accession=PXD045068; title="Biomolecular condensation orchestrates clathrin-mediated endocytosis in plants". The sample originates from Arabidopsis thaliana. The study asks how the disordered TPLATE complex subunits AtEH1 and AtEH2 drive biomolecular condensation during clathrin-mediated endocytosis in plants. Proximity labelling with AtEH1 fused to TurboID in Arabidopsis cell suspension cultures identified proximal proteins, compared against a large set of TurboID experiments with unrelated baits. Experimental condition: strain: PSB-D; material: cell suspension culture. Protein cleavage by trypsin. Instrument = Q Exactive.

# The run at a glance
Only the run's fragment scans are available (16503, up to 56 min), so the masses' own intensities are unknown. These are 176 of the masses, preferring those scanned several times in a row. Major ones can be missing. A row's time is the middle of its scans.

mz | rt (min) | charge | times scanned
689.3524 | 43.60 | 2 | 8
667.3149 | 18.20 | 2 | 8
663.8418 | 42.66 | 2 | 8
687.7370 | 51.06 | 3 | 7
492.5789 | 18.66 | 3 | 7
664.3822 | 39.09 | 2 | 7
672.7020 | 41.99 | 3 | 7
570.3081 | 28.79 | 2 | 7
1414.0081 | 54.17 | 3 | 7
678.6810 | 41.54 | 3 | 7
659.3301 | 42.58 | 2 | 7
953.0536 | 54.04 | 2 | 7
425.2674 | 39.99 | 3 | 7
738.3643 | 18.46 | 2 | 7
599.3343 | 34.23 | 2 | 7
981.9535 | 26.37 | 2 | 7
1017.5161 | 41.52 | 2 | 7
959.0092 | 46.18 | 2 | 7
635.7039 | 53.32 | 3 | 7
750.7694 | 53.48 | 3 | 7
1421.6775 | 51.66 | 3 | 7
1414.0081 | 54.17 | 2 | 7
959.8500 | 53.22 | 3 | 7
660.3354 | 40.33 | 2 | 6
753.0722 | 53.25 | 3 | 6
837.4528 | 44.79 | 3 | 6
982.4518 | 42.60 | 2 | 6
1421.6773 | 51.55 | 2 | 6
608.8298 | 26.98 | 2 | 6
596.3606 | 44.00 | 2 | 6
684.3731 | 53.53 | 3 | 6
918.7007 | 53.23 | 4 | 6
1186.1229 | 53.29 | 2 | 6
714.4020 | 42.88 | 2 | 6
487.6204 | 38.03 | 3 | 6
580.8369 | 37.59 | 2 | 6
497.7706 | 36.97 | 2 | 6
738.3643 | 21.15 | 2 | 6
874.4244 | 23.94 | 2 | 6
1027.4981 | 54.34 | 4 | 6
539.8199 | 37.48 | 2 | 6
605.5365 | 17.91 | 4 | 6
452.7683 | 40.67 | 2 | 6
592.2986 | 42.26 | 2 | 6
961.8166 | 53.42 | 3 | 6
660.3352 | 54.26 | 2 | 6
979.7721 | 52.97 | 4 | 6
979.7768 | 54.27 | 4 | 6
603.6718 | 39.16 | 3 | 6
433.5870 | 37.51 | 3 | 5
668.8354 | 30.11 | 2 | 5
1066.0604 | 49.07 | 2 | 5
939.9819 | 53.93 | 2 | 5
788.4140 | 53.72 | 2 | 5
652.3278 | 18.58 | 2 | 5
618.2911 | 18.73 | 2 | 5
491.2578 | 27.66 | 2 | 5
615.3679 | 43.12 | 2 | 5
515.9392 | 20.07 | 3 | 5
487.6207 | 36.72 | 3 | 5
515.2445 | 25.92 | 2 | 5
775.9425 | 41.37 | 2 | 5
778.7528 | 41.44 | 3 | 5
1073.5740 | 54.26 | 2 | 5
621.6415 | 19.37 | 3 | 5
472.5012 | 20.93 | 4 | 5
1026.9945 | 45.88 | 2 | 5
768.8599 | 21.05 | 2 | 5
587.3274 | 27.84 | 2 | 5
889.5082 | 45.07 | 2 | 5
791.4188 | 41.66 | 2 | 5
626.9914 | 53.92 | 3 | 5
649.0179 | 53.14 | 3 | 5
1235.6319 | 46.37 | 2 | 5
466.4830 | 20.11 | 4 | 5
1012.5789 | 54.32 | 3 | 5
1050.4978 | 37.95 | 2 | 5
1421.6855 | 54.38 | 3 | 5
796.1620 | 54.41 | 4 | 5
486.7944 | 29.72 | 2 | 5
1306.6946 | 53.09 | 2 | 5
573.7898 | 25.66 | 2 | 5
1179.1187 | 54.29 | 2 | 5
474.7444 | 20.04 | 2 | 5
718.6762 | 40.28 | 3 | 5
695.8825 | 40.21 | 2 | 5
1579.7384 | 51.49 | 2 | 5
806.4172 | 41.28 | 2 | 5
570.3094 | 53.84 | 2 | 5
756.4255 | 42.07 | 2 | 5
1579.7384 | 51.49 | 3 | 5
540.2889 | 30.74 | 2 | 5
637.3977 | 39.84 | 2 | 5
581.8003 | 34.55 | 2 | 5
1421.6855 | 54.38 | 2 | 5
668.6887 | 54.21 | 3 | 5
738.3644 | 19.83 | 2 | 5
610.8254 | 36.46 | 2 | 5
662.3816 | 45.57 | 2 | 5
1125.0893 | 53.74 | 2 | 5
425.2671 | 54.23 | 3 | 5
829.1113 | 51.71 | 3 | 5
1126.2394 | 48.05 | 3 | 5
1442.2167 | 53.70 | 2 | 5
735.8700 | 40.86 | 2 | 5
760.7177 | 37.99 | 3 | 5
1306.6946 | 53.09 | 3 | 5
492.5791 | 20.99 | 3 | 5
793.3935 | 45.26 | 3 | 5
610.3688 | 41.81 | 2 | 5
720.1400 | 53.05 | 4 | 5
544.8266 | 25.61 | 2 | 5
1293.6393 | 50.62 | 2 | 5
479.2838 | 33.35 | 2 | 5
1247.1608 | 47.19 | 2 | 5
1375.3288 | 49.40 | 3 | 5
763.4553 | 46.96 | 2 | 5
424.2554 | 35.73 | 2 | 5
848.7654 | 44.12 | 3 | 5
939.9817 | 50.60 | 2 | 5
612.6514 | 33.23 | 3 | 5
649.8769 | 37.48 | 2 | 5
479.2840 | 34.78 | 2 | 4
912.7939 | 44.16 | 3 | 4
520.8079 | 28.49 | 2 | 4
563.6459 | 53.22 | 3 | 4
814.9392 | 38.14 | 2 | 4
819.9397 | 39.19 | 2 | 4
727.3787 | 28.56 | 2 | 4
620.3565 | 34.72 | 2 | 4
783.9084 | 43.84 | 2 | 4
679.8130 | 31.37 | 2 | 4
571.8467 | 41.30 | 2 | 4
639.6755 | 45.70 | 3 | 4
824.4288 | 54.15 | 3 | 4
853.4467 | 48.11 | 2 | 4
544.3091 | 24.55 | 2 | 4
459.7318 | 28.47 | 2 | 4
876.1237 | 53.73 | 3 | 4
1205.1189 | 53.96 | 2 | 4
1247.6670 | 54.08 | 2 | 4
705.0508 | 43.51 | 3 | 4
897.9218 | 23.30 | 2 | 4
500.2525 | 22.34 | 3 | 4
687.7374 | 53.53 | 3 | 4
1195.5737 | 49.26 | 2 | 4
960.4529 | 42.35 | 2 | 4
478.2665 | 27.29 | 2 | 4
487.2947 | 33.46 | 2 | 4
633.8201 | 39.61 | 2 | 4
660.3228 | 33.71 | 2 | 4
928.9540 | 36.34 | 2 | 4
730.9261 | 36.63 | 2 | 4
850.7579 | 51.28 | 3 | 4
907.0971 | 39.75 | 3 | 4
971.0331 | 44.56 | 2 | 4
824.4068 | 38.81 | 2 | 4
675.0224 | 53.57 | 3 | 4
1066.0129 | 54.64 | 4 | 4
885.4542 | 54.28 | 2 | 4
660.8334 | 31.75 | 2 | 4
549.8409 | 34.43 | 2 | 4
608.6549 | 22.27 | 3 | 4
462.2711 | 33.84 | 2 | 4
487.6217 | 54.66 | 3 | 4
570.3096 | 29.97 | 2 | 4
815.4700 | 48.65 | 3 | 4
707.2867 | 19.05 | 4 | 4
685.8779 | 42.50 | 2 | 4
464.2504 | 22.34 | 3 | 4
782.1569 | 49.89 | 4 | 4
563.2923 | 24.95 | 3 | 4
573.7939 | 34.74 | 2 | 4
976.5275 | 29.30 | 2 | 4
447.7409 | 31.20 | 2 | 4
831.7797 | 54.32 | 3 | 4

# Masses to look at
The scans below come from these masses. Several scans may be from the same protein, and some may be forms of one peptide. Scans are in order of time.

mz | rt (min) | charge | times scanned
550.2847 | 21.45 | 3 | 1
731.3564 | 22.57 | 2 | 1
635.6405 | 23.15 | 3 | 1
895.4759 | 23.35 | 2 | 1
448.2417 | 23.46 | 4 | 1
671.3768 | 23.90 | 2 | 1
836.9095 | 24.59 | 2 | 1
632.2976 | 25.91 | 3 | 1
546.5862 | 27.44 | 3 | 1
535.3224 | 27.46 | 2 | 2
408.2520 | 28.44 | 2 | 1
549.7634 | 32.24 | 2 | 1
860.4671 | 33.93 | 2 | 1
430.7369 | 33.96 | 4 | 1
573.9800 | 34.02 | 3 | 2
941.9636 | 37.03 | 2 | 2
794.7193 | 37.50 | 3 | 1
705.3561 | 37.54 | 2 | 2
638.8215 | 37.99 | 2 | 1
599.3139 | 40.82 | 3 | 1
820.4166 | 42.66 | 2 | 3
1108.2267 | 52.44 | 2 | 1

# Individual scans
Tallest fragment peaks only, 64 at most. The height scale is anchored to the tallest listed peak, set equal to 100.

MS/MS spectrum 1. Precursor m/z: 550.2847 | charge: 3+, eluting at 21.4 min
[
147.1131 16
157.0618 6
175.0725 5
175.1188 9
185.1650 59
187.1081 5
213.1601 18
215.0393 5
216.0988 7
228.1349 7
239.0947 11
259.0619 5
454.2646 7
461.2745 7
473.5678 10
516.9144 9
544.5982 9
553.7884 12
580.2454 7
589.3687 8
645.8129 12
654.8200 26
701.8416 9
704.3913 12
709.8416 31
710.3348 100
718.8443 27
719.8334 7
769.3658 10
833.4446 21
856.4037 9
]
ID: LVQSDSSVEDKNSIK (prob. 99%)
From: hypothetical protein (AT9943_LOCUS158, A0A7G2DSC2)
Marked peaks: 147.1131 = y1 | 157.0618 = int SS-H2O | 175.0725 = int SS | 185.1650 = a2 | 187.1081 = int SV | 213.1601 = b2 | 216.0988 = int QS | 228.1349 = int VQ | 461.2745 = y4 | 553.7884 = y10^2 | 589.3687 = y5 | 645.8129 = y12-H2O^2 | 654.8200 = y12^2 | 704.3913 = y6 | 709.8416 = y13-H2O^2 | 710.3348 = y13-NH3^2 | 718.8443 = y13^2 | 833.4446 = y7

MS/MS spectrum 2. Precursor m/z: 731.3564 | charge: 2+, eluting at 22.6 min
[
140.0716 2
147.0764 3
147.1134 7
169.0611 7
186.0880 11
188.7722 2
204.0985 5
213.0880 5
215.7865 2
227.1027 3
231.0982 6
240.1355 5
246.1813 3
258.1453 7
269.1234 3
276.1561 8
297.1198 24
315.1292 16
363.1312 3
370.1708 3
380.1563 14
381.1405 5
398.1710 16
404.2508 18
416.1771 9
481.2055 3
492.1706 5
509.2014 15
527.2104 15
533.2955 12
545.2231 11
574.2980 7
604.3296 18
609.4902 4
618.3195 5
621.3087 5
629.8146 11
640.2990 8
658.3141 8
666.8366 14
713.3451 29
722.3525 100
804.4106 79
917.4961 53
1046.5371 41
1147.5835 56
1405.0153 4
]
ID: EGQTEIAEAEKEK (prob. 99%)
From: Methyl-CpG-binding domain-containing protein 10 (MBD10, Q9XI36)
Marked peaks: 147.1134 = y1 | 169.0611 = b2-H2O | 186.0880 = int GQ | 213.0880 = int TE-H2O | 231.0982 = int TE | 258.1453 = y2-H2O | 276.1561 = y2 | 297.1198 = b3-H2O | 315.1292 = b3 | 398.1710 = b4-H2O | 404.2508 = y3 | 416.1771 = b4 | 527.2104 = b5-H2O | 533.2955 = y4 | 545.2231 = b5 | 574.2980 = y10^2 | 604.3296 = y5 | 629.8146 = y11-NH3^2 | 640.2990 = b6-H2O | 658.3141 = b6 | 666.8366 = y12^2 | 722.3525 = prec-H2O^2 | 804.4106 = y7 | 917.4961 = y8 | 1046.5371 = y9 | 1147.5835 = y10

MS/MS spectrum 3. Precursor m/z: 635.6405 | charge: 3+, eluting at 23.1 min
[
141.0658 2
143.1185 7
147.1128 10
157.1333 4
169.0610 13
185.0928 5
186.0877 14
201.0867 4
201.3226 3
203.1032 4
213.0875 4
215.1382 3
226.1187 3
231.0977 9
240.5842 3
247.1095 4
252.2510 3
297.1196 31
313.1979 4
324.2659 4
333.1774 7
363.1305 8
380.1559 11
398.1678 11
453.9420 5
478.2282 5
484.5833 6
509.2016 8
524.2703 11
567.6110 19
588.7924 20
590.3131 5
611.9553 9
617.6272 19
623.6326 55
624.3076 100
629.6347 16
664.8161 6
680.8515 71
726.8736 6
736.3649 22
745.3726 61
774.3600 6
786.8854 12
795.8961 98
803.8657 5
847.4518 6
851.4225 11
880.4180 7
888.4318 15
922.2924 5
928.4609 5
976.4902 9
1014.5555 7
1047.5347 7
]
Relative to scan 2, the neutral mass is about 443.20 Da heavier. Shared peaks include scan 2's y1. Moved by the same mass, divided by the ion's charge: scan 2's y3 to 847.4518 (y7 here), y4 to 976.4902 (y8 here), y5 to 1047.5347 (y9 here), y10^2 to 795.8961 (y14^2 here), y12^2 to 888.4318 (y16^2 here).
ID: EGQTEIAEAEKEKEGEK (prob. 99%)
From: Methyl-CpG-binding domain-containing protein 10 (MBD10, Q9XI36)
Marked peaks: 147.1128 = y1 | 169.0610 = b2-H2O | 186.0877 = int GQ | 201.0867 = int AE | 203.1032 = int TE-CO | 213.0875 = int TE-H2O | 231.0977 = int TE | 297.1196 = b3-H2O | 333.1774 = y3 | 398.1678 = b4-H2O | 524.2703 = y9^2 | 588.7924 = y10^2 | 590.3131 = y5 | 624.3076 = y11^2 | 629.6347 = prec-H2O^3 | 680.8515 = y12^2 | 736.3649 = y13-H2O^2 | 745.3726 = y13^2 | 795.8961 = y14^2 | 847.4518 = y7 | 851.4225 = y15-NH3^2 | 888.4318 = y16^2 | 976.4902 = y8 | 1047.5347 = y9

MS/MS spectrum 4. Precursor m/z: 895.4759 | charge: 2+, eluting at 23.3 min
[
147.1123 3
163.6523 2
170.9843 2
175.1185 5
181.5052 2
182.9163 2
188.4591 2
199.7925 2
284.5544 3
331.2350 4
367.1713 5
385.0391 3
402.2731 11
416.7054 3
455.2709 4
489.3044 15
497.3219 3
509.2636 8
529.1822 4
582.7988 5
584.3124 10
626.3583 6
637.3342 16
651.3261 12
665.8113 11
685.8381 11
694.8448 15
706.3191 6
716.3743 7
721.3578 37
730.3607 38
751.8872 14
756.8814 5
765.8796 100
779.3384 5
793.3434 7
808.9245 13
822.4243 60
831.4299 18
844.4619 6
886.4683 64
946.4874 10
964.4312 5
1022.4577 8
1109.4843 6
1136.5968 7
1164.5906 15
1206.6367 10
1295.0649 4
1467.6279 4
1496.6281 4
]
ID: ALNREPAGHAFHSAALK (prob. 99%)
From: Uncharacterized protein (AXX17_At5g05610, A0A178UFW7)
Marked peaks: 147.1123 = y1 | 331.2350 = y3 | 367.1713 = int HSAA | 402.2731 = y4 | 455.2709 = b4 | 489.3044 = y5 | 509.2636 = b10^2 | 582.7988 = b11^2 | 584.3124 = b5 | 626.3583 = y6 | 651.3261 = b12^2 | 685.8381 = b13-H2O^2 | 694.8448 = b13^2 | 721.3578 = b14-H2O^2 | 730.3607 = b14^2 | 756.8814 = b15-H2O^2 | 765.8796 = b15^2 | 822.4243 = b16^2 | 844.4619 = y8 | 886.4683 = prec-H2O^2 | 946.4874 = b9 | 1136.5968 = a11 | 1164.5906 = b11 | 1206.6367 = y12

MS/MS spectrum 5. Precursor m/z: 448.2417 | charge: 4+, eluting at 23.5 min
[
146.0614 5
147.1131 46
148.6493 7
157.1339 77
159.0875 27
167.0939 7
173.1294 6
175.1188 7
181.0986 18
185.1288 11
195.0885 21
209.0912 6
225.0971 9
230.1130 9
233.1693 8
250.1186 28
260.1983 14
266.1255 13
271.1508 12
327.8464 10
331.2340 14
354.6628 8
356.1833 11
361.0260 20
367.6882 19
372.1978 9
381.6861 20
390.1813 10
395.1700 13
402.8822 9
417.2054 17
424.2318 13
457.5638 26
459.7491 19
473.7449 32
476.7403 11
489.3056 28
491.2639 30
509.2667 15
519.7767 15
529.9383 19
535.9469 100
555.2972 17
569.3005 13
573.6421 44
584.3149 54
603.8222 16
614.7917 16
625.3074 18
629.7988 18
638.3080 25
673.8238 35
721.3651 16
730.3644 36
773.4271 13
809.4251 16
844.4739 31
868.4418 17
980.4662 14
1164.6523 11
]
Same neutral mass as scan 4, in a different charge state and at about the same time. Recurring here: scan 4's b5, b10^2, b14^2, y1, y3, y5 and y8.
ID: ALNREPAGHAFHSAALK (prob. 99%)
From: Uncharacterized protein (AXX17_At5g05610, A0A178UFW7)
Marked peaks: 147.1131 = y1 | 157.1339 = a2 | 167.0939 = int GH-CO | 185.1288 = b2 | 195.0885 = int GH | 225.0971 = int HS | 230.1130 = int SAA | 260.1983 = y2 | 266.1255 = int AGH | 271.1508 = int NR | 327.8464 = y9^3 | 331.2340 = y3 | 402.8822 = y12^3 | 473.7449 = b9^2 | 489.3056 = y5 | 491.2639 = y9^2 | 509.2667 = b10^2 | 519.7767 = y10^2 | 535.9469 = y15^3 | 555.2972 = y11^2 | 573.6421 = y16^3 | 584.3149 = b5 | 603.8222 = y12^2 | 721.3651 = b14-H2O^2 | 730.3644 = b14^2 | 773.4271 = y7 | 809.4251 = b8 | 844.4739 = y8

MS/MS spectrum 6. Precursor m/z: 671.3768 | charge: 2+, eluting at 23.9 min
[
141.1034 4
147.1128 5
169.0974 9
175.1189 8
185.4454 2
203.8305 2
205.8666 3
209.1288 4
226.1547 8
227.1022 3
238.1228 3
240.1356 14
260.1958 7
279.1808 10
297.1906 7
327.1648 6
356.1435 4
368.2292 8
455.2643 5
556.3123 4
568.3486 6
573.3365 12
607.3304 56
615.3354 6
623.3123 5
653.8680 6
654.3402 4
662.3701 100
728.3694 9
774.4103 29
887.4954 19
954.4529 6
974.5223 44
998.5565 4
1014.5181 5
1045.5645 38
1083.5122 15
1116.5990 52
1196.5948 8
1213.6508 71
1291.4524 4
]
ID: KPAASINSPLSTR (prob. 99%)
From: Uncharacterized protein (AXX17_At5g05610, A0A178UFW7)
Marked peaks: 141.1034 = int PA-CO | 169.0974 = int PA | 175.1189 = y1 | 209.1288 = b2-NH3 | 226.1547 = b2 | 240.1356 = int PAA | 279.1808 = b3-H2O | 297.1906 = b3 | 327.1648 = int PAAS | 368.2292 = b4 | 455.2643 = b5 | 556.3123 = y5-NH3 | 568.3486 = b6 | 573.3365 = y5 | 607.3304 = y12^2 | 662.3701 = prec-H2O^2 | 774.4103 = y7 | 887.4954 = y8 | 974.5223 = y9 | 1045.5645 = y10 | 1116.5990 = y11 | 1213.6508 = y12

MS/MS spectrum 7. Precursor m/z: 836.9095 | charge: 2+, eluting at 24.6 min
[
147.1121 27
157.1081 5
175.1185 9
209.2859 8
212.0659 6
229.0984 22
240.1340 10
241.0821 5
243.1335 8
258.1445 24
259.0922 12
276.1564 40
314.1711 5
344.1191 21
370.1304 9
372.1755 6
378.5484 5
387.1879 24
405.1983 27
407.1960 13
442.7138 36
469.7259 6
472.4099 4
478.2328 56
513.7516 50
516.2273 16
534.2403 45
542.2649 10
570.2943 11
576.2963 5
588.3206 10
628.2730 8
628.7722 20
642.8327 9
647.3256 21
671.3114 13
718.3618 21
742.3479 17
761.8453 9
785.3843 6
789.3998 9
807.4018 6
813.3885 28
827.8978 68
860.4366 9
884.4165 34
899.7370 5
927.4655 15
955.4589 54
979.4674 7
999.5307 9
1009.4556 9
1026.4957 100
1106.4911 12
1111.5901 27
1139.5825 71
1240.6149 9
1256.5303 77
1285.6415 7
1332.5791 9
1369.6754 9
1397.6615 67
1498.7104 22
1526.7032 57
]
ID: RQQEEAAAAAIEEEK (prob. 99%)
From: Uncharacterized protein (AXX17_At5g05610, A0A178UFW7)
Marked peaks: 147.1121 = y1 | 241.0821 = int EE-H2O | 243.1335 = int IE | 258.1445 = y2-H2O | 259.0922 = int EE | 276.1564 = y2 | 314.1711 = int AIE | 372.1755 = int IEE | 387.1879 = y3-H2O | 405.1983 = y3 | 407.1960 = b7^2 | 442.7138 = b8^2 | 478.2328 = b9^2 | 513.7516 = b10^2 | 516.2273 = y4-H2O | 534.2403 = y4 | 542.2649 = b4 | 570.2943 = b11^2 | 647.3256 = y5 | 671.3114 = b5 | 718.3618 = y6 | 742.3479 = b6 | 785.3843 = a7 | 789.3998 = y7 | 813.3885 = b7 | 827.8978 = prec-H2O^2 | 860.4366 = y8 | 884.4165 = b8 | 927.4655 = a9 | 955.4589 = b9 | 1026.4957 = b10 | 1111.5901 = a11 | 1139.5825 = b11 | 1369.6754 = a13 | 1397.6615 = b13 | 1498.7104 = y14-H2O | 1526.7032 = b14

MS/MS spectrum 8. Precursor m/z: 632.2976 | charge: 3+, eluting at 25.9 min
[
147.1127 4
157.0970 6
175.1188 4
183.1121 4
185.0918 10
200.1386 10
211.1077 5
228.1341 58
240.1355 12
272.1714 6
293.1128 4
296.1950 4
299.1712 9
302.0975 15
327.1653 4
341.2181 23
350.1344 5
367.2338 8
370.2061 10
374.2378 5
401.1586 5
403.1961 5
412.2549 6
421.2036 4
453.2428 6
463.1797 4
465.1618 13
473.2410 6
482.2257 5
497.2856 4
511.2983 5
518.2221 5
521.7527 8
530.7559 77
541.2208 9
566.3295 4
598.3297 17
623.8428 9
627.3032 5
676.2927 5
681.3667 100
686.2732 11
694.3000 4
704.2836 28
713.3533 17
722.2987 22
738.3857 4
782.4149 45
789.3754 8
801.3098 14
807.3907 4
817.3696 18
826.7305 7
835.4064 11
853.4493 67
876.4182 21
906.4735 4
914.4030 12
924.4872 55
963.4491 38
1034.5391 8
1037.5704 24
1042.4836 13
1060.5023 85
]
ID: EKDGEYIPSYDSHNIK (prob. 99%)
From: Uncharacterized protein (AXX17_At5g05610, A0A178UFW7)
Marked peaks: 147.1127 = y1 | 240.1355 = b2-H2O | 302.0975 = int DGE | 350.1344 = int GEY | 374.2378 = y3 | 463.1797 = int PSYD | 465.1618 = int DGEY | 482.2257 = y8^2 | 511.2983 = y4 | 521.7527 = y9-H2O^2 | 530.7559 = y9^2 | 541.2208 = b5-H2O | 598.3297 = y5 | 694.3000 = a6 | 704.2836 = b6-H2O | 713.3533 = y6 | 722.2987 = b6 | 817.3696 = b7-H2O | 876.4182 = y7 | 963.4491 = y8 | 1042.4836 = y9-H2O | 1060.5023 = y9
Another precursor seems to contribute: INLAATPSPQPR (2+, m/z 632.85): 175.1188 = y1 | 228.1341 = b2 | 272.1714 = y2 | 341.2181 = b3 | 412.2549 = b4 | 681.3667 = y6 | 782.4149 = y7 | 853.4493 = y8 | 924.4872 = y9 | 1037.5704 = y10

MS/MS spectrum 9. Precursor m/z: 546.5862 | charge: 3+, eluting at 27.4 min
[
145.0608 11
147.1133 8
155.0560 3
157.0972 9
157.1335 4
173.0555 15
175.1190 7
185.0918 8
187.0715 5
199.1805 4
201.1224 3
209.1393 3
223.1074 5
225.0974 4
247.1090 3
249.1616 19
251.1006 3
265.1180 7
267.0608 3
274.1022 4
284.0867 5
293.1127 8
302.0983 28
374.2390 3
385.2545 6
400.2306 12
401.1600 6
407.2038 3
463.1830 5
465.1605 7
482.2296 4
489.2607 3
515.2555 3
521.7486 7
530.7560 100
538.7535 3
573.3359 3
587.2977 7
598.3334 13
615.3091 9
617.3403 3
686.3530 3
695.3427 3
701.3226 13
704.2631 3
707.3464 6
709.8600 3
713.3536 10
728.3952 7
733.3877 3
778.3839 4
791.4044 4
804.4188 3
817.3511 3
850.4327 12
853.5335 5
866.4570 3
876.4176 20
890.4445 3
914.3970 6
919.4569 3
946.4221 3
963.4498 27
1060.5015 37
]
Compared with scan 8, the neutral mass is about 257.13 Da lighter. The peaks in common include that scan's y3, y5, y6, y7, y8, y8^2, y9 and y9^2. Shifted by that mass: scan 8's b6 to 465.1605 (b4 here).
ID: DGEYIPSYDSHNIK (prob. 99%)
From: Uncharacterized protein (AXX17_At5g05610, A0A178UFW7)
Marked peaks: 145.0608 = a2 | 147.1133 = y1 | 157.0972 = int PS-CO | 173.0555 = b2 | 185.0918 = int PS | 187.0715 = int GE | 223.1074 = int SY-CO | 225.0974 = int SH | 251.1006 = int SY | 265.1180 = int EY-CO | 274.1022 = a3 | 284.0867 = b3-H2O | 293.1127 = int EY | 302.0983 = b3 | 374.2390 = y3 | 463.1830 = int PSYD | 465.1605 = b4 | 482.2296 = y8^2 | 521.7486 = y9-H2O^2 | 530.7560 = y9^2 | 587.2977 = y10^2 | 598.3334 = y5 | 695.3427 = y6-H2O | 713.3536 = y6 | 876.4176 = y7 | 946.4221 = y8-NH3 | 963.4498 = y8 | 1060.5015 = y9

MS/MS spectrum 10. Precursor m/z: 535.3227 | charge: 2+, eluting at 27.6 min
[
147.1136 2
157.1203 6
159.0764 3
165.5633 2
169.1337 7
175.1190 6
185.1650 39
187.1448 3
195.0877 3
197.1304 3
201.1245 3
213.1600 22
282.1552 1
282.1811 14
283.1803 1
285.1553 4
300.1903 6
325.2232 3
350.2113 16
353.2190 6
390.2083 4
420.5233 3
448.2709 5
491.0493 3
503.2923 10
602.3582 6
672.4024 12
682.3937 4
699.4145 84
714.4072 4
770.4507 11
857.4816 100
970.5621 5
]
ID: VLSAPVLSQR (prob. 99%)
From: Uncharacterized protein (AXX17_At5g05610, A0A178UFW7)
Marked peaks: 159.0764 = int SA | 175.1190 = y1 | 185.1650 = a2 | 201.1245 = int LS | 213.1600 = b2 | 282.1811 = b3-H2O | 300.1903 = b3 | 350.2113 = y6^2 | 353.2190 = b4-H2O | 390.2083 = y3 | 503.2923 = y4 | 602.3582 = y5 | 682.3937 = y6-NH3 | 699.4145 = y6 | 770.4507 = y7 | 857.4816 = y8 | 970.5621 = y9

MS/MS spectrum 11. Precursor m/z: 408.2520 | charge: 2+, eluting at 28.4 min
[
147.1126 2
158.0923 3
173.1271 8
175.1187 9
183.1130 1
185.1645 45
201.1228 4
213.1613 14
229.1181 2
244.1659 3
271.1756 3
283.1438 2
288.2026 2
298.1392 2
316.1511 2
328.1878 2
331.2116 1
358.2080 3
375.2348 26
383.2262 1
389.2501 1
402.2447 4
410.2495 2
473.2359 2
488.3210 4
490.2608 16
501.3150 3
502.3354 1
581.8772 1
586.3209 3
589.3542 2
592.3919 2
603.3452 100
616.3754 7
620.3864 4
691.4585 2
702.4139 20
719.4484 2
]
ID: LVLDSLR (prob. 90%)
Marked peaks: 158.0923 = y1-NH3 | 173.1271 = int SL-CO | 175.1187 = y1 | 183.1130 = int SL-H2O | 185.1645 = a2 | 201.1228 = int SL | 213.1613 = b2 | 229.1181 = int LD | 271.1756 = y2-NH3 | 288.2026 = y2 | 298.1392 = int LDS-H2O | 316.1511 = int LDS | 328.1878 = int VLD | 358.2080 = y3-NH3 | 375.2348 = y3 | 473.2359 = y4-NH3 | 490.2608 = y4 | 586.3209 = y5-NH3 | 603.3452 = y5 | 702.4139 = y6
Another precursor seems to contribute: RPVGPLVVAGVR (3+, m/z 407.26): 402.2447 = y4 | 410.2495 = b4 | 501.3150 = y5 | 620.3864 = b6

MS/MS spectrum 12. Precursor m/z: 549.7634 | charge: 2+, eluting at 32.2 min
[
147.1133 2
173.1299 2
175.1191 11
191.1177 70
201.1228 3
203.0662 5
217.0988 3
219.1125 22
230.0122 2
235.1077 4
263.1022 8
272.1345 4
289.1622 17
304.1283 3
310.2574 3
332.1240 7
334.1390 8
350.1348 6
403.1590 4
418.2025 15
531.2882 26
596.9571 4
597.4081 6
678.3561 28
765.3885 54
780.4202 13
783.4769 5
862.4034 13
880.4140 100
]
ID: AFDSFLENR (prob. 99%)
From: Uncharacterized protein (AXX17_At5g05610, A0A178UFW7)
Marked peaks: 175.1191 = y1 | 191.1177 = a2 | 203.0662 = int DS | 217.0988 = int SF-H2O | 219.1125 = b2 | 235.1077 = int SF | 263.1022 = int FD | 272.1345 = y2-NH3 | 289.1622 = y2 | 332.1240 = int FDS-H2O | 334.1390 = b3 | 350.1348 = int FDS | 403.1590 = b4-H2O | 418.2025 = y3 | 531.2882 = y4 | 678.3561 = y5 | 765.3885 = y6 | 862.4034 = y7-H2O | 880.4140 = y7

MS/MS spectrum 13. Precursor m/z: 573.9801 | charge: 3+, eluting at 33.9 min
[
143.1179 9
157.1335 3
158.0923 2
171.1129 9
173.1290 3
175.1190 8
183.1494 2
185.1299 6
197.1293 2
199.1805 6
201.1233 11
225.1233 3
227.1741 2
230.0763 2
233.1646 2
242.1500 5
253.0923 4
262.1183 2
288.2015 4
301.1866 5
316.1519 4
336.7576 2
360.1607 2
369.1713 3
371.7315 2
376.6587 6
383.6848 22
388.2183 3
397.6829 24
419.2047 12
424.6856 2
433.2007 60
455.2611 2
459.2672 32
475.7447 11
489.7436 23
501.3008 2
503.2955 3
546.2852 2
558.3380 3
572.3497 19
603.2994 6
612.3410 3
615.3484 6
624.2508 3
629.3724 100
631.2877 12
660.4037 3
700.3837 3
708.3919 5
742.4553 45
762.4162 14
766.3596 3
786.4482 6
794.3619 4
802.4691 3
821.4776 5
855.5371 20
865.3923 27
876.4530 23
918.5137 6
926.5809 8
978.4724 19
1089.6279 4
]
ID: LQHDHYALLGLGNLR (prob. 99%)
From: Uncharacterized protein (AXX17_At5g05610, A0A178UFW7)
Marked peaks: 157.1335 = int AL-CO | 158.0923 = y1-NH3 | 175.1190 = y1 | 185.1299 = int AL | 199.1805 = int LL-CO | 225.1233 = b2-NH3 | 227.1741 = int LL | 242.1500 = b2 | 253.0923 = int HD | 288.2015 = y2 | 316.1519 = b5^2 | 371.7315 = y7^2 | 397.6829 = b6^2 | 424.6856 = b7-NH3^2 | 433.2007 = b7^2 | 459.2672 = y4 | 489.7436 = b8^2 | 546.2852 = b9^2 | 572.3497 = y5 | 603.2994 = a5 | 612.3410 = y6-NH3 | 629.3724 = y6 | 631.2877 = b5 | 742.4553 = y7 | 766.3596 = a6 | 794.3619 = b6 | 855.5371 = y8 | 865.3923 = b7 | 926.5809 = y9 | 978.4724 = b8 | 1089.6279 = y10
Another precursor seems to contribute: GLVNFNISGPK (2+, m/z 573.32): 171.1129 = b2 | 301.1866 = y3 | 388.2183 = y4 | 501.3008 = y5 | 615.3484 = y6 | 762.4162 = y7 | 876.4530 = y8

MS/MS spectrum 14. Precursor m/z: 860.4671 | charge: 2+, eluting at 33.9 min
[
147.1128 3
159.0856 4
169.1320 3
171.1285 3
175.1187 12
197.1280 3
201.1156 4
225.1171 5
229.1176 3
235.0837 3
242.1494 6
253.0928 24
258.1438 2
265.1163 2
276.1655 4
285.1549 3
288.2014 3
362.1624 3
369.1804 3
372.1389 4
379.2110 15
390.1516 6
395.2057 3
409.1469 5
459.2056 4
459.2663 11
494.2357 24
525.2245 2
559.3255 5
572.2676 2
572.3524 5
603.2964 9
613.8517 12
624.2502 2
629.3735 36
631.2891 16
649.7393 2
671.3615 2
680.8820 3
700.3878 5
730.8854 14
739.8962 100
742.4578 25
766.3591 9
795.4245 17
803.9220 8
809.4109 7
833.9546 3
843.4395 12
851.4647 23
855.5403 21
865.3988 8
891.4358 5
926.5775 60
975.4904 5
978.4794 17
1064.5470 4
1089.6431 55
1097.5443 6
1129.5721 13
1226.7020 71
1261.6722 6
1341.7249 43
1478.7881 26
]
The same neutral mass as scan 13, at another charge and at about the same time. The peaks in common include that scan's y2, y4, y5, y6, y7, y8, y9 and y10.
ID: LQHDHYALLGLGNLR (prob. 99%)
From: Uncharacterized protein (AXX17_At5g05610, A0A178UFW7)
Marked peaks: 175.1187 = y1 | 242.1494 = b2 | 253.0928 = int HD | 285.1549 = int LGN | 288.2014 = y2 | 379.2110 = b3 | 390.1516 = int HDH | 459.2663 = y4 | 494.2357 = b4 | 572.3524 = y5 | 603.2964 = a5 | 613.8517 = y11^2 | 629.3735 = y6 | 631.2891 = b5 | 671.3615 = y12^2 | 730.8854 = y13-H2O^2 | 739.8962 = y13^2 | 742.4578 = y7 | 803.9220 = y14^2 | 851.4647 = prec-H2O^2 | 855.5403 = y8 | 865.3988 = b7 | 926.5775 = y9 | 978.4794 = b8 | 1089.6431 = y10 | 1226.7020 = y11 | 1261.6722 = b11 | 1341.7249 = y12 | 1478.7881 = y13

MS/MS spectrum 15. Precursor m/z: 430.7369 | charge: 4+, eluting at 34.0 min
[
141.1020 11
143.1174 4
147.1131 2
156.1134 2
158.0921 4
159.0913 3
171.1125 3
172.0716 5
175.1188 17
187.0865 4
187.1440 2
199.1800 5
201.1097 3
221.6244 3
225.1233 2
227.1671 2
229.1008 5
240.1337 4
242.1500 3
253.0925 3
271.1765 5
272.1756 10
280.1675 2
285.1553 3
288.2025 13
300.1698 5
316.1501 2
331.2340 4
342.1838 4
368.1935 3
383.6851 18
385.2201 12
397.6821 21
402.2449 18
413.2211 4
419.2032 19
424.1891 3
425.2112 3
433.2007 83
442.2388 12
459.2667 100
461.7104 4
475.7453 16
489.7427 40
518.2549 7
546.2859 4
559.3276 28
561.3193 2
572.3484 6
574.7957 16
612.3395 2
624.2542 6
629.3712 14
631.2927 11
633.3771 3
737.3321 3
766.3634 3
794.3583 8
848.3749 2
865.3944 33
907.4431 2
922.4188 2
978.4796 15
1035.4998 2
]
Same neutral mass as scan 13, at another charge and at about the same time. Shared peaks include that scan's b8, b8^2, b9^2, y1, y2, y4, y5 and y6.
ID: LQHDHYALLGLGNLR (prob. 99%)
From: Uncharacterized protein (AXX17_At5g05610, A0A178UFW7)
Marked peaks: 143.1174 = int LG-CO | 158.0921 = y1-NH3 | 171.1125 = int LG | 172.0716 = int GN | 175.1188 = y1 | 221.6244 = y4-NH3^2 | 225.1233 = b2-NH3 | 242.1500 = b2 | 253.0925 = int HD | 271.1765 = y2-NH3 | 285.1553 = int LGN | 288.2025 = y2 | 316.1501 = b5^2 | 385.2201 = y3-NH3 | 397.6821 = b6^2 | 402.2449 = y3 | 433.2007 = b7^2 | 442.2388 = y4-NH3 | 459.2667 = y4 | 489.7427 = b8^2 | 546.2859 = b9^2 | 572.3484 = y5 | 574.7957 = b10^2 | 612.3395 = y6-NH3 | 629.3712 = y6 | 631.2927 = b5 | 766.3634 = a6 | 794.3583 = b6 | 848.3749 = b7-NH3 | 865.3944 = b7 | 978.4796 = b8

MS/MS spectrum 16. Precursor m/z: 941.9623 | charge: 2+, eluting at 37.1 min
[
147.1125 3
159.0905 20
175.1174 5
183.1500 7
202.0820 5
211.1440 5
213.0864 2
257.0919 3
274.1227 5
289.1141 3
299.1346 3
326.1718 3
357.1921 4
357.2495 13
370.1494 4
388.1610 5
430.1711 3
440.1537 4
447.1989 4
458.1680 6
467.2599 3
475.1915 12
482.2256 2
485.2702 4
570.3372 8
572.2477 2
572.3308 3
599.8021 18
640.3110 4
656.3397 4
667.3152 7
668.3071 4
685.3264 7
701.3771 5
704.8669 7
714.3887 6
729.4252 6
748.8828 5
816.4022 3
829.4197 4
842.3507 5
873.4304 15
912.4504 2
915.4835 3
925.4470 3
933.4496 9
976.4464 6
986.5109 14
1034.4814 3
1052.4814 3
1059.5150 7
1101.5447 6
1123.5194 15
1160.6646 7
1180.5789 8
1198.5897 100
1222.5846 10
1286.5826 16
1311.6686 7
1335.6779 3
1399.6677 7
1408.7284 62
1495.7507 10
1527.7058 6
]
ID: WSNSPLPDLGDENTPLK (prob. 99%)
From: Uncharacterized protein (AXX17_At5g05610, A0A178UFW7)
Marked peaks: 147.1125 = y1 | 159.0905 = Imm-W | 183.1500 = int PL-CO | 202.0820 = int SN | 211.1440 = int PL | 213.0864 = int PD | 274.1227 = b2 | 289.1141 = int SNS | 299.1346 = int NSP | 326.1718 = int LPD | 357.2495 = y3 | 370.1494 = b3-H2O | 388.1610 = b3 | 447.1989 = a4 | 458.1680 = b4-NH3 | 475.1915 = b4 | 572.2477 = b5 | 572.3308 = y5 | 599.8021 = y11^2 | 656.3397 = y12^2 | 667.3152 = b6-H2O | 668.3071 = b6-NH3 | 685.3264 = b6 | 701.3771 = y6 | 704.8669 = y13^2 | 816.4022 = y7 | 873.4304 = y8 | 933.4496 = prec-NH3^2 | 986.5109 = y9 | 1101.5447 = y10 | 1180.5789 = y11-H2O | 1198.5897 = y11 | 1311.6686 = y12 | 1408.7284 = y13 | 1495.7507 = y14
Another precursor seems to contribute: VGLSGALYFM[+15.9949]DGSPQAVR (2+, m/z 942.47): 175.1174 = y1 | 485.2702 = b6 | 570.3372 = y5 | 714.3887 = y7 | 976.4464 = y9 | 1123.5194 = y10 | 1286.5826 = y11 | 1399.6677 = y12

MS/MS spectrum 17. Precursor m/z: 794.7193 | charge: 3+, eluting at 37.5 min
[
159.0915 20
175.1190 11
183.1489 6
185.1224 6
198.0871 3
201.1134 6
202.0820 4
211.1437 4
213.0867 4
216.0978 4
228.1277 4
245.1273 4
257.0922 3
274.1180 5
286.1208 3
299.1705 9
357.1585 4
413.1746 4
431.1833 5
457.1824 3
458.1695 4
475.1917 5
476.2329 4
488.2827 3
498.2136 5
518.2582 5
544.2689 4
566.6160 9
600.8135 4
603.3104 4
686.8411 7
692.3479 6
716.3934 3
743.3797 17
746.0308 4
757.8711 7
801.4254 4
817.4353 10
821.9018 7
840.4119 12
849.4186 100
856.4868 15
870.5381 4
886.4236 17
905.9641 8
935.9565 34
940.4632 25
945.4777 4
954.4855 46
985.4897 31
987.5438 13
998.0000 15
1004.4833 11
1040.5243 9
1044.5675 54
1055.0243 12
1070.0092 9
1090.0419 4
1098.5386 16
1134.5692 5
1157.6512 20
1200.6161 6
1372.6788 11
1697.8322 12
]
Against scan 16, the neutral mass is about 499.23 Da heavier. Recurring here: that scan's b2 and b4. Shifted by that mass, divided by the ion's charge: scan 16's y3 to 856.4868 (y7 here), y6 to 1200.6161 (y10 here), y8 to 1372.6788 (y12 here), y11 to 1697.8322 (y15 here), y11^2 to 849.4186 (y15^2 here).
ID: WSNSPLPDLGDENTPLKEVDR (prob. 90%)
From: Uncharacterized protein (AXX17_At5g05610, A0A178UFW7)
Marked peaks: 159.0915 = Imm-W | 175.1190 = y1 | 183.1489 = int PL-CO | 198.0871 = int NT-H2O | 202.0820 = int SN | 211.1437 = int PL | 213.0867 = int PD | 216.0978 = int NT | 274.1180 = b2 | 457.1824 = b4-H2O | 458.1695 = b4-NH3 | 475.1917 = b4 | 518.2582 = y4 | 600.8135 = y10^2 | 686.8411 = y12^2 | 743.3797 = y13^2 | 840.4119 = y15-H2O^2 | 849.4186 = y15^2 | 856.4868 = y7 | 905.9641 = y16^2 | 945.4777 = y17-H2O^2 | 954.4855 = y17^2 | 998.0000 = y18^2 | 1055.0243 = y19^2 | 1098.5386 = y20^2 | 1200.6161 = y10 | 1372.6788 = y12 | 1697.8322 = y15

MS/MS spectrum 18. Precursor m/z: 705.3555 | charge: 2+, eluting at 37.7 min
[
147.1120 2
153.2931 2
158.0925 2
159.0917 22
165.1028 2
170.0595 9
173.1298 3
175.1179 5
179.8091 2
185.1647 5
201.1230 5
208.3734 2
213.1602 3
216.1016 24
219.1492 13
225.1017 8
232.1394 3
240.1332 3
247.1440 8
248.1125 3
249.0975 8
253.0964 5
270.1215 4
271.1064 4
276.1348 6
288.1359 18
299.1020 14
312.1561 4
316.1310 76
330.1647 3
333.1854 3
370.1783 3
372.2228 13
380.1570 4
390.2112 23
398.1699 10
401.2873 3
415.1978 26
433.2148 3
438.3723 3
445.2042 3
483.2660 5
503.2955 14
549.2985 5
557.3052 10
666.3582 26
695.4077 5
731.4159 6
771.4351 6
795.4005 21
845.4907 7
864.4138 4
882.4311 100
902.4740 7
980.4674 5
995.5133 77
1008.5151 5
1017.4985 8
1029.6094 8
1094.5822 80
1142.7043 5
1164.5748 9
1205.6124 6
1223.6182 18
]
ID: WEVISEYIGTGR (prob. 99%)
From: Uncharacterized protein (AXX17_At5g05610, A0A178UFW7)
Marked peaks: 158.0925 = y1-NH3 | 159.0917 = Imm-W | 173.1298 = int IS-CO | 175.1179 = y1 | 185.1647 = int VI-CO | 201.1230 = int IS | 213.1602 = int VI | 232.1394 = y2 | 288.1359 = a2 | 312.1561 = int ISE-H2O | 316.1310 = b2 | 330.1647 = int ISE | 333.1854 = y3 | 390.2112 = y4 | 415.1978 = b3 | 433.2148 = y8-NH3^2 | 503.2955 = y5 | 666.3582 = y6 | 795.4005 = y7 | 864.4138 = y8-H2O | 882.4311 = y8 | 995.5133 = y9 | 1094.5822 = y10 | 1205.6124 = y11-H2O | 1223.6182 = y11

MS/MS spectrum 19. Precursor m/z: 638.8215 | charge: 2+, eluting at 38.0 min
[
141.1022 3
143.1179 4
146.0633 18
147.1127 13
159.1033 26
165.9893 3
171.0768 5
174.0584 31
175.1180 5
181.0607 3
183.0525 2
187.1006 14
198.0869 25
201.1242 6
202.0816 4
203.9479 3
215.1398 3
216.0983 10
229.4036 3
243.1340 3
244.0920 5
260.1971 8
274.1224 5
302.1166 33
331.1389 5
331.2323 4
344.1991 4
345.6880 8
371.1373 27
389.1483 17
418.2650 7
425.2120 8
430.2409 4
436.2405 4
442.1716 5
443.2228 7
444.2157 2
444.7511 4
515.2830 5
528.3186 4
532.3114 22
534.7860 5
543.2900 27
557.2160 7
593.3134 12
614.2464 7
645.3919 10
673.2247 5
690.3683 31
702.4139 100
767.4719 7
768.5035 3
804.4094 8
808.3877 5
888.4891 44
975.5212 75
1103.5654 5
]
ID: [+42.0106]-MQSWGINSAIK (prob. 99%)
From: Uncharacterized protein (AXX17_At5g05610, A0A178UFW7)
Marked peaks: 146.0633 = a1 | 147.1127 = y1 | 174.0584 = b1 | 198.0869 = int QS-H2O | 202.0816 = int NS | 216.0983 = int QS | 260.1971 = y2 | 274.1224 = a2 | 302.1166 = b2 | 331.1389 = int SWG | 331.2323 = y3 | 371.1373 = b3-H2O | 389.1483 = b3 | 418.2650 = y4 | 436.2405 = y8-NH3^2 | 444.7511 = y8^2 | 515.2830 = y5-NH3 | 532.3114 = y5 | 543.2900 = y10-H2O^2 | 557.2160 = b4-H2O | 614.2464 = b5-H2O | 645.3919 = y6 | 702.4139 = y7 | 888.4891 = y8 | 975.5212 = y9

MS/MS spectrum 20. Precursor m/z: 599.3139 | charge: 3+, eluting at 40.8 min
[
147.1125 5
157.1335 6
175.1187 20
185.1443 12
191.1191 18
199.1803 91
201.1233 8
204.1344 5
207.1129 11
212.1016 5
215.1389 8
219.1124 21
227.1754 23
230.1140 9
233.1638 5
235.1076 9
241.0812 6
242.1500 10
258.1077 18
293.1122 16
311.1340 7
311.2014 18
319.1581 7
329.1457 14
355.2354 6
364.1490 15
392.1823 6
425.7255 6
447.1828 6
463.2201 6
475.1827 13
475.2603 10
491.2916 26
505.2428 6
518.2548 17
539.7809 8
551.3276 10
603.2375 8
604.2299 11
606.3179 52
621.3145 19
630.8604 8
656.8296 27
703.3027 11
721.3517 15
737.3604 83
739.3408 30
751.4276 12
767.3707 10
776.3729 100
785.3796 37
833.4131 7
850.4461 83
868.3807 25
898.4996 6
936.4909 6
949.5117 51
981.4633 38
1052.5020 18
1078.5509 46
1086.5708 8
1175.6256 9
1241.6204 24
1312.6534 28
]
ID: LIQEAYEVLMDSTKR (prob. 99%)
From: Uncharacterized protein (AXX17_At5g05610, A0A178UFW7)
Marked peaks: 175.1187 = y1 | 199.1803 = a2 | 207.1129 = int AY-CO | 227.1754 = b2 | 230.1140 = int QE-CO | 235.1076 = int AY | 242.1500 = int IQ | 258.1077 = int QE | 293.1122 = int YE | 311.1340 = int QEA-H2O | 329.1457 = int QEA | 355.2354 = b3 | 364.1490 = int EAY | 392.1823 = int YEV | 425.7255 = y7^2 | 463.2201 = int AYEV | 475.2603 = y8^2 | 491.2916 = y4 | 539.7809 = y9^2 | 606.3179 = y5 | 621.3145 = y10^2 | 656.8296 = y11^2 | 721.3517 = y12^2 | 737.3604 = y6 | 776.3729 = y13-H2O^2 | 785.3796 = y13^2 | 833.4131 = y7-NH3 | 850.4461 = y7 | 949.5117 = y8 | 1078.5509 = y9 | 1241.6204 = y10 | 1312.6534 = y11
Another precursor seems to contribute: FALESFWDGK (2+, m/z 600.29): 147.1125 = y1 | 204.1344 = y2 | 219.1124 = b2 | 319.1581 = y3 | 505.2428 = y4 | 739.3408 = y6 | 868.3807 = y7 | 981.4633 = y8 | 1052.5020 = y9

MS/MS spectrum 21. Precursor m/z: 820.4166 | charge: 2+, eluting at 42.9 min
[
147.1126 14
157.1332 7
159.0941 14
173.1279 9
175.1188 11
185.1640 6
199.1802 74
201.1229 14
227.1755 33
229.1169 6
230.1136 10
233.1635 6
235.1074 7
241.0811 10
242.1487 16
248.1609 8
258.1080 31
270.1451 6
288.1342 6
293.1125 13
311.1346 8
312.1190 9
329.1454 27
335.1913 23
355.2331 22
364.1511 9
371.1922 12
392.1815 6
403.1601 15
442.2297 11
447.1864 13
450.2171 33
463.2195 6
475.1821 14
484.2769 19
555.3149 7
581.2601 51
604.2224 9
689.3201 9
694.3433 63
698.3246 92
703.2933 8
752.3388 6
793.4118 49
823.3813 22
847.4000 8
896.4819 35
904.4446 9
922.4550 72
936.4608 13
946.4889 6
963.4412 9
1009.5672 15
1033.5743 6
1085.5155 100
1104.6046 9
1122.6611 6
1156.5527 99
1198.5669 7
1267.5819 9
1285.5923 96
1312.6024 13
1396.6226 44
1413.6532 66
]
Against scan 20, the neutral mass is about 156.10 Da lighter. Recurring here: that scan's b2 and b3. Shifted by that mass: scan 20's y4 to 335.1913 (y3 here), y5 to 450.2171 (y4 here), y6 to 581.2601 (y5 here), y7 to 694.3433 (y6 here), y8 to 793.4118 (y7 here).
ID: LIQEAYEVLMDSTK (prob. 99%)
From: Uncharacterized protein (AXX17_At5g05610, A0A178UFW7)
Marked peaks: 147.1126 = y1 | 199.1802 = a2 | 201.1229 = int EV-CO | 227.1755 = b2 | 229.1169 = int EV | 230.1136 = int QE-CO | 235.1074 = int AY | 242.1487 = int IQ | 248.1609 = y2 | 258.1080 = int QE | 293.1125 = int YE | 311.1346 = int QEA-H2O | 329.1454 = int QEA | 335.1913 = y3 | 355.2331 = b3 | 364.1511 = int EAY | 371.1922 = int IQE | 392.1815 = int YEV | 442.2297 = int IQEA | 450.2171 = y4 | 463.2195 = int AYEV | 484.2769 = b4 | 555.3149 = b5 | 581.2601 = y5 | 694.3433 = y6 | 698.3246 = y12-H2O^2 | 793.4118 = y7 | 904.4446 = y8-H2O | 922.4550 = y8 | 946.4889 = b8 | 1085.5155 = y9 | 1156.5527 = y10 | 1267.5819 = y11-H2O | 1285.5923 = y11 | 1396.6226 = y12-NH3 | 1413.6532 = y12

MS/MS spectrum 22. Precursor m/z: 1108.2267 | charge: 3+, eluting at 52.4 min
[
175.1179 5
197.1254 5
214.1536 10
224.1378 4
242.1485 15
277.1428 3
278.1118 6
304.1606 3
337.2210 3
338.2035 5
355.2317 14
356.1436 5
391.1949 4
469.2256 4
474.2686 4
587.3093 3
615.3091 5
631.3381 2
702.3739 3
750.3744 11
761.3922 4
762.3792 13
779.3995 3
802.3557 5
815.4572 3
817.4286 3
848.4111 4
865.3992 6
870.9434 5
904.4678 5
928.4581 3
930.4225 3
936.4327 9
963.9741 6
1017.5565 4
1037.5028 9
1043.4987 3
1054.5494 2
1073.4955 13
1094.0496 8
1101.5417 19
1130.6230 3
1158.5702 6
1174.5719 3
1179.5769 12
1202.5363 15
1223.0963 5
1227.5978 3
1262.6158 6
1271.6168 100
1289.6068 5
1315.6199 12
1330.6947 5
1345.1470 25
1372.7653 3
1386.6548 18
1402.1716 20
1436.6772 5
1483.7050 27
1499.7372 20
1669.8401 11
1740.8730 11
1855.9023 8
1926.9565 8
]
ID: not identified
Seems to contain ions of: QLIYNFPEELFADAGILAIEHADFEGIER (3+, m/z 1107.55): 175.1179 = y1 | 242.1485 = b2 | 304.1606 = y2 | 355.2317 = b3 | 474.2686 = y4 | 750.3744 = y6 | 865.3992 = y7 | 1073.4955 = y9 | 1202.5363 = y10 | 1315.6199 = y11 | 1926.9565 = y18

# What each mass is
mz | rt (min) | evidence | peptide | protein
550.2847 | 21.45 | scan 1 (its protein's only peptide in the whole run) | LVQSDSSVEDKNSIK | hypothetical protein (A0A7G2DSC2) (rests on one peptide)
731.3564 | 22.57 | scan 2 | EGQTEIAEAEKEK | MBD10
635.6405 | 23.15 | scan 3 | EGQTEIAEAEKEKEGEK | MBD10
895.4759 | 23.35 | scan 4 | ALNREPAGHAFHSAALK | Uncharacterized protein (A0A178UFW7)
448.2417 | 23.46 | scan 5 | ALNREPAGHAFHSAALK | Uncharacterized protein (A0A178UFW7)
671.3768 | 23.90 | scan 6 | KPAASINSPLSTR | Uncharacterized protein (A0A178UFW7)
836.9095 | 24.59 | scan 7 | RQQEEAAAAAIEEEK | Uncharacterized protein (A0A178UFW7)
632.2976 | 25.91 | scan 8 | EKDGEYIPSYDSHNIK | Uncharacterized protein (A0A178UFW7)
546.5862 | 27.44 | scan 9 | DGEYIPSYDSHNIK | Uncharacterized protein (A0A178UFW7)
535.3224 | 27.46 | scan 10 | VLSAPVLSQR | Uncharacterized protein (A0A178UFW7)
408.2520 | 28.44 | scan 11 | LVLDSLR | -
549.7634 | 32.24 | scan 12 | AFDSFLENR | Uncharacterized protein (A0A178UFW7)
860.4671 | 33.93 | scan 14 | LQHDHYALLGLGNLR | Uncharacterized protein (A0A178UFW7)
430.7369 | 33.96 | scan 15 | LQHDHYALLGLGNLR | Uncharacterized protein (A0A178UFW7)
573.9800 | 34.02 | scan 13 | LQHDHYALLGLGNLR | Uncharacterized protein (A0A178UFW7)
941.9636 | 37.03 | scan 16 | WSNSPLPDLGDENTPLK | Uncharacterized protein (A0A178UFW7)
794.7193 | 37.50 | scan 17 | WSNSPLPDLGDENTPLKEVDR | Uncharacterized protein (A0A178UFW7)
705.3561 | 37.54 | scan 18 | WEVISEYIGTGR | Uncharacterized protein (A0A178UFW7)
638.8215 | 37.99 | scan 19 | [+42.0106]-MQSWGINSAIK | Uncharacterized protein (A0A178UFW7)
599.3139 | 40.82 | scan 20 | LIQEAYEVLMDSTKR | Uncharacterized protein (A0A178UFW7)
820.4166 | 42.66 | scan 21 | LIQEAYEVLMDSTK | Uncharacterized protein (A0A178UFW7)
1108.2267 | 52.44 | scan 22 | unknown | -

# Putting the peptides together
- Scans 2 and 3: 2 peptides of Methyl-CpG-binding domain-containing protein 10 (MBD10, Q9XI36). These scans cover residues 181-197 of its 384 residues.
- Scans 4, 5, 6, 7, 8, 9, 10, 12, 13, 14, 15, 16, 17, 18, 19, 20 and 21: 14 peptides of Uncharacterized protein (AXX17_At5g05610, A0A178UFW7). These scans cover residues 1-11, 36-52, 74-89, 97-111, 161-175, 211-231, 321-335, 372-381, 500-511 and 533-554 of its 663 residues.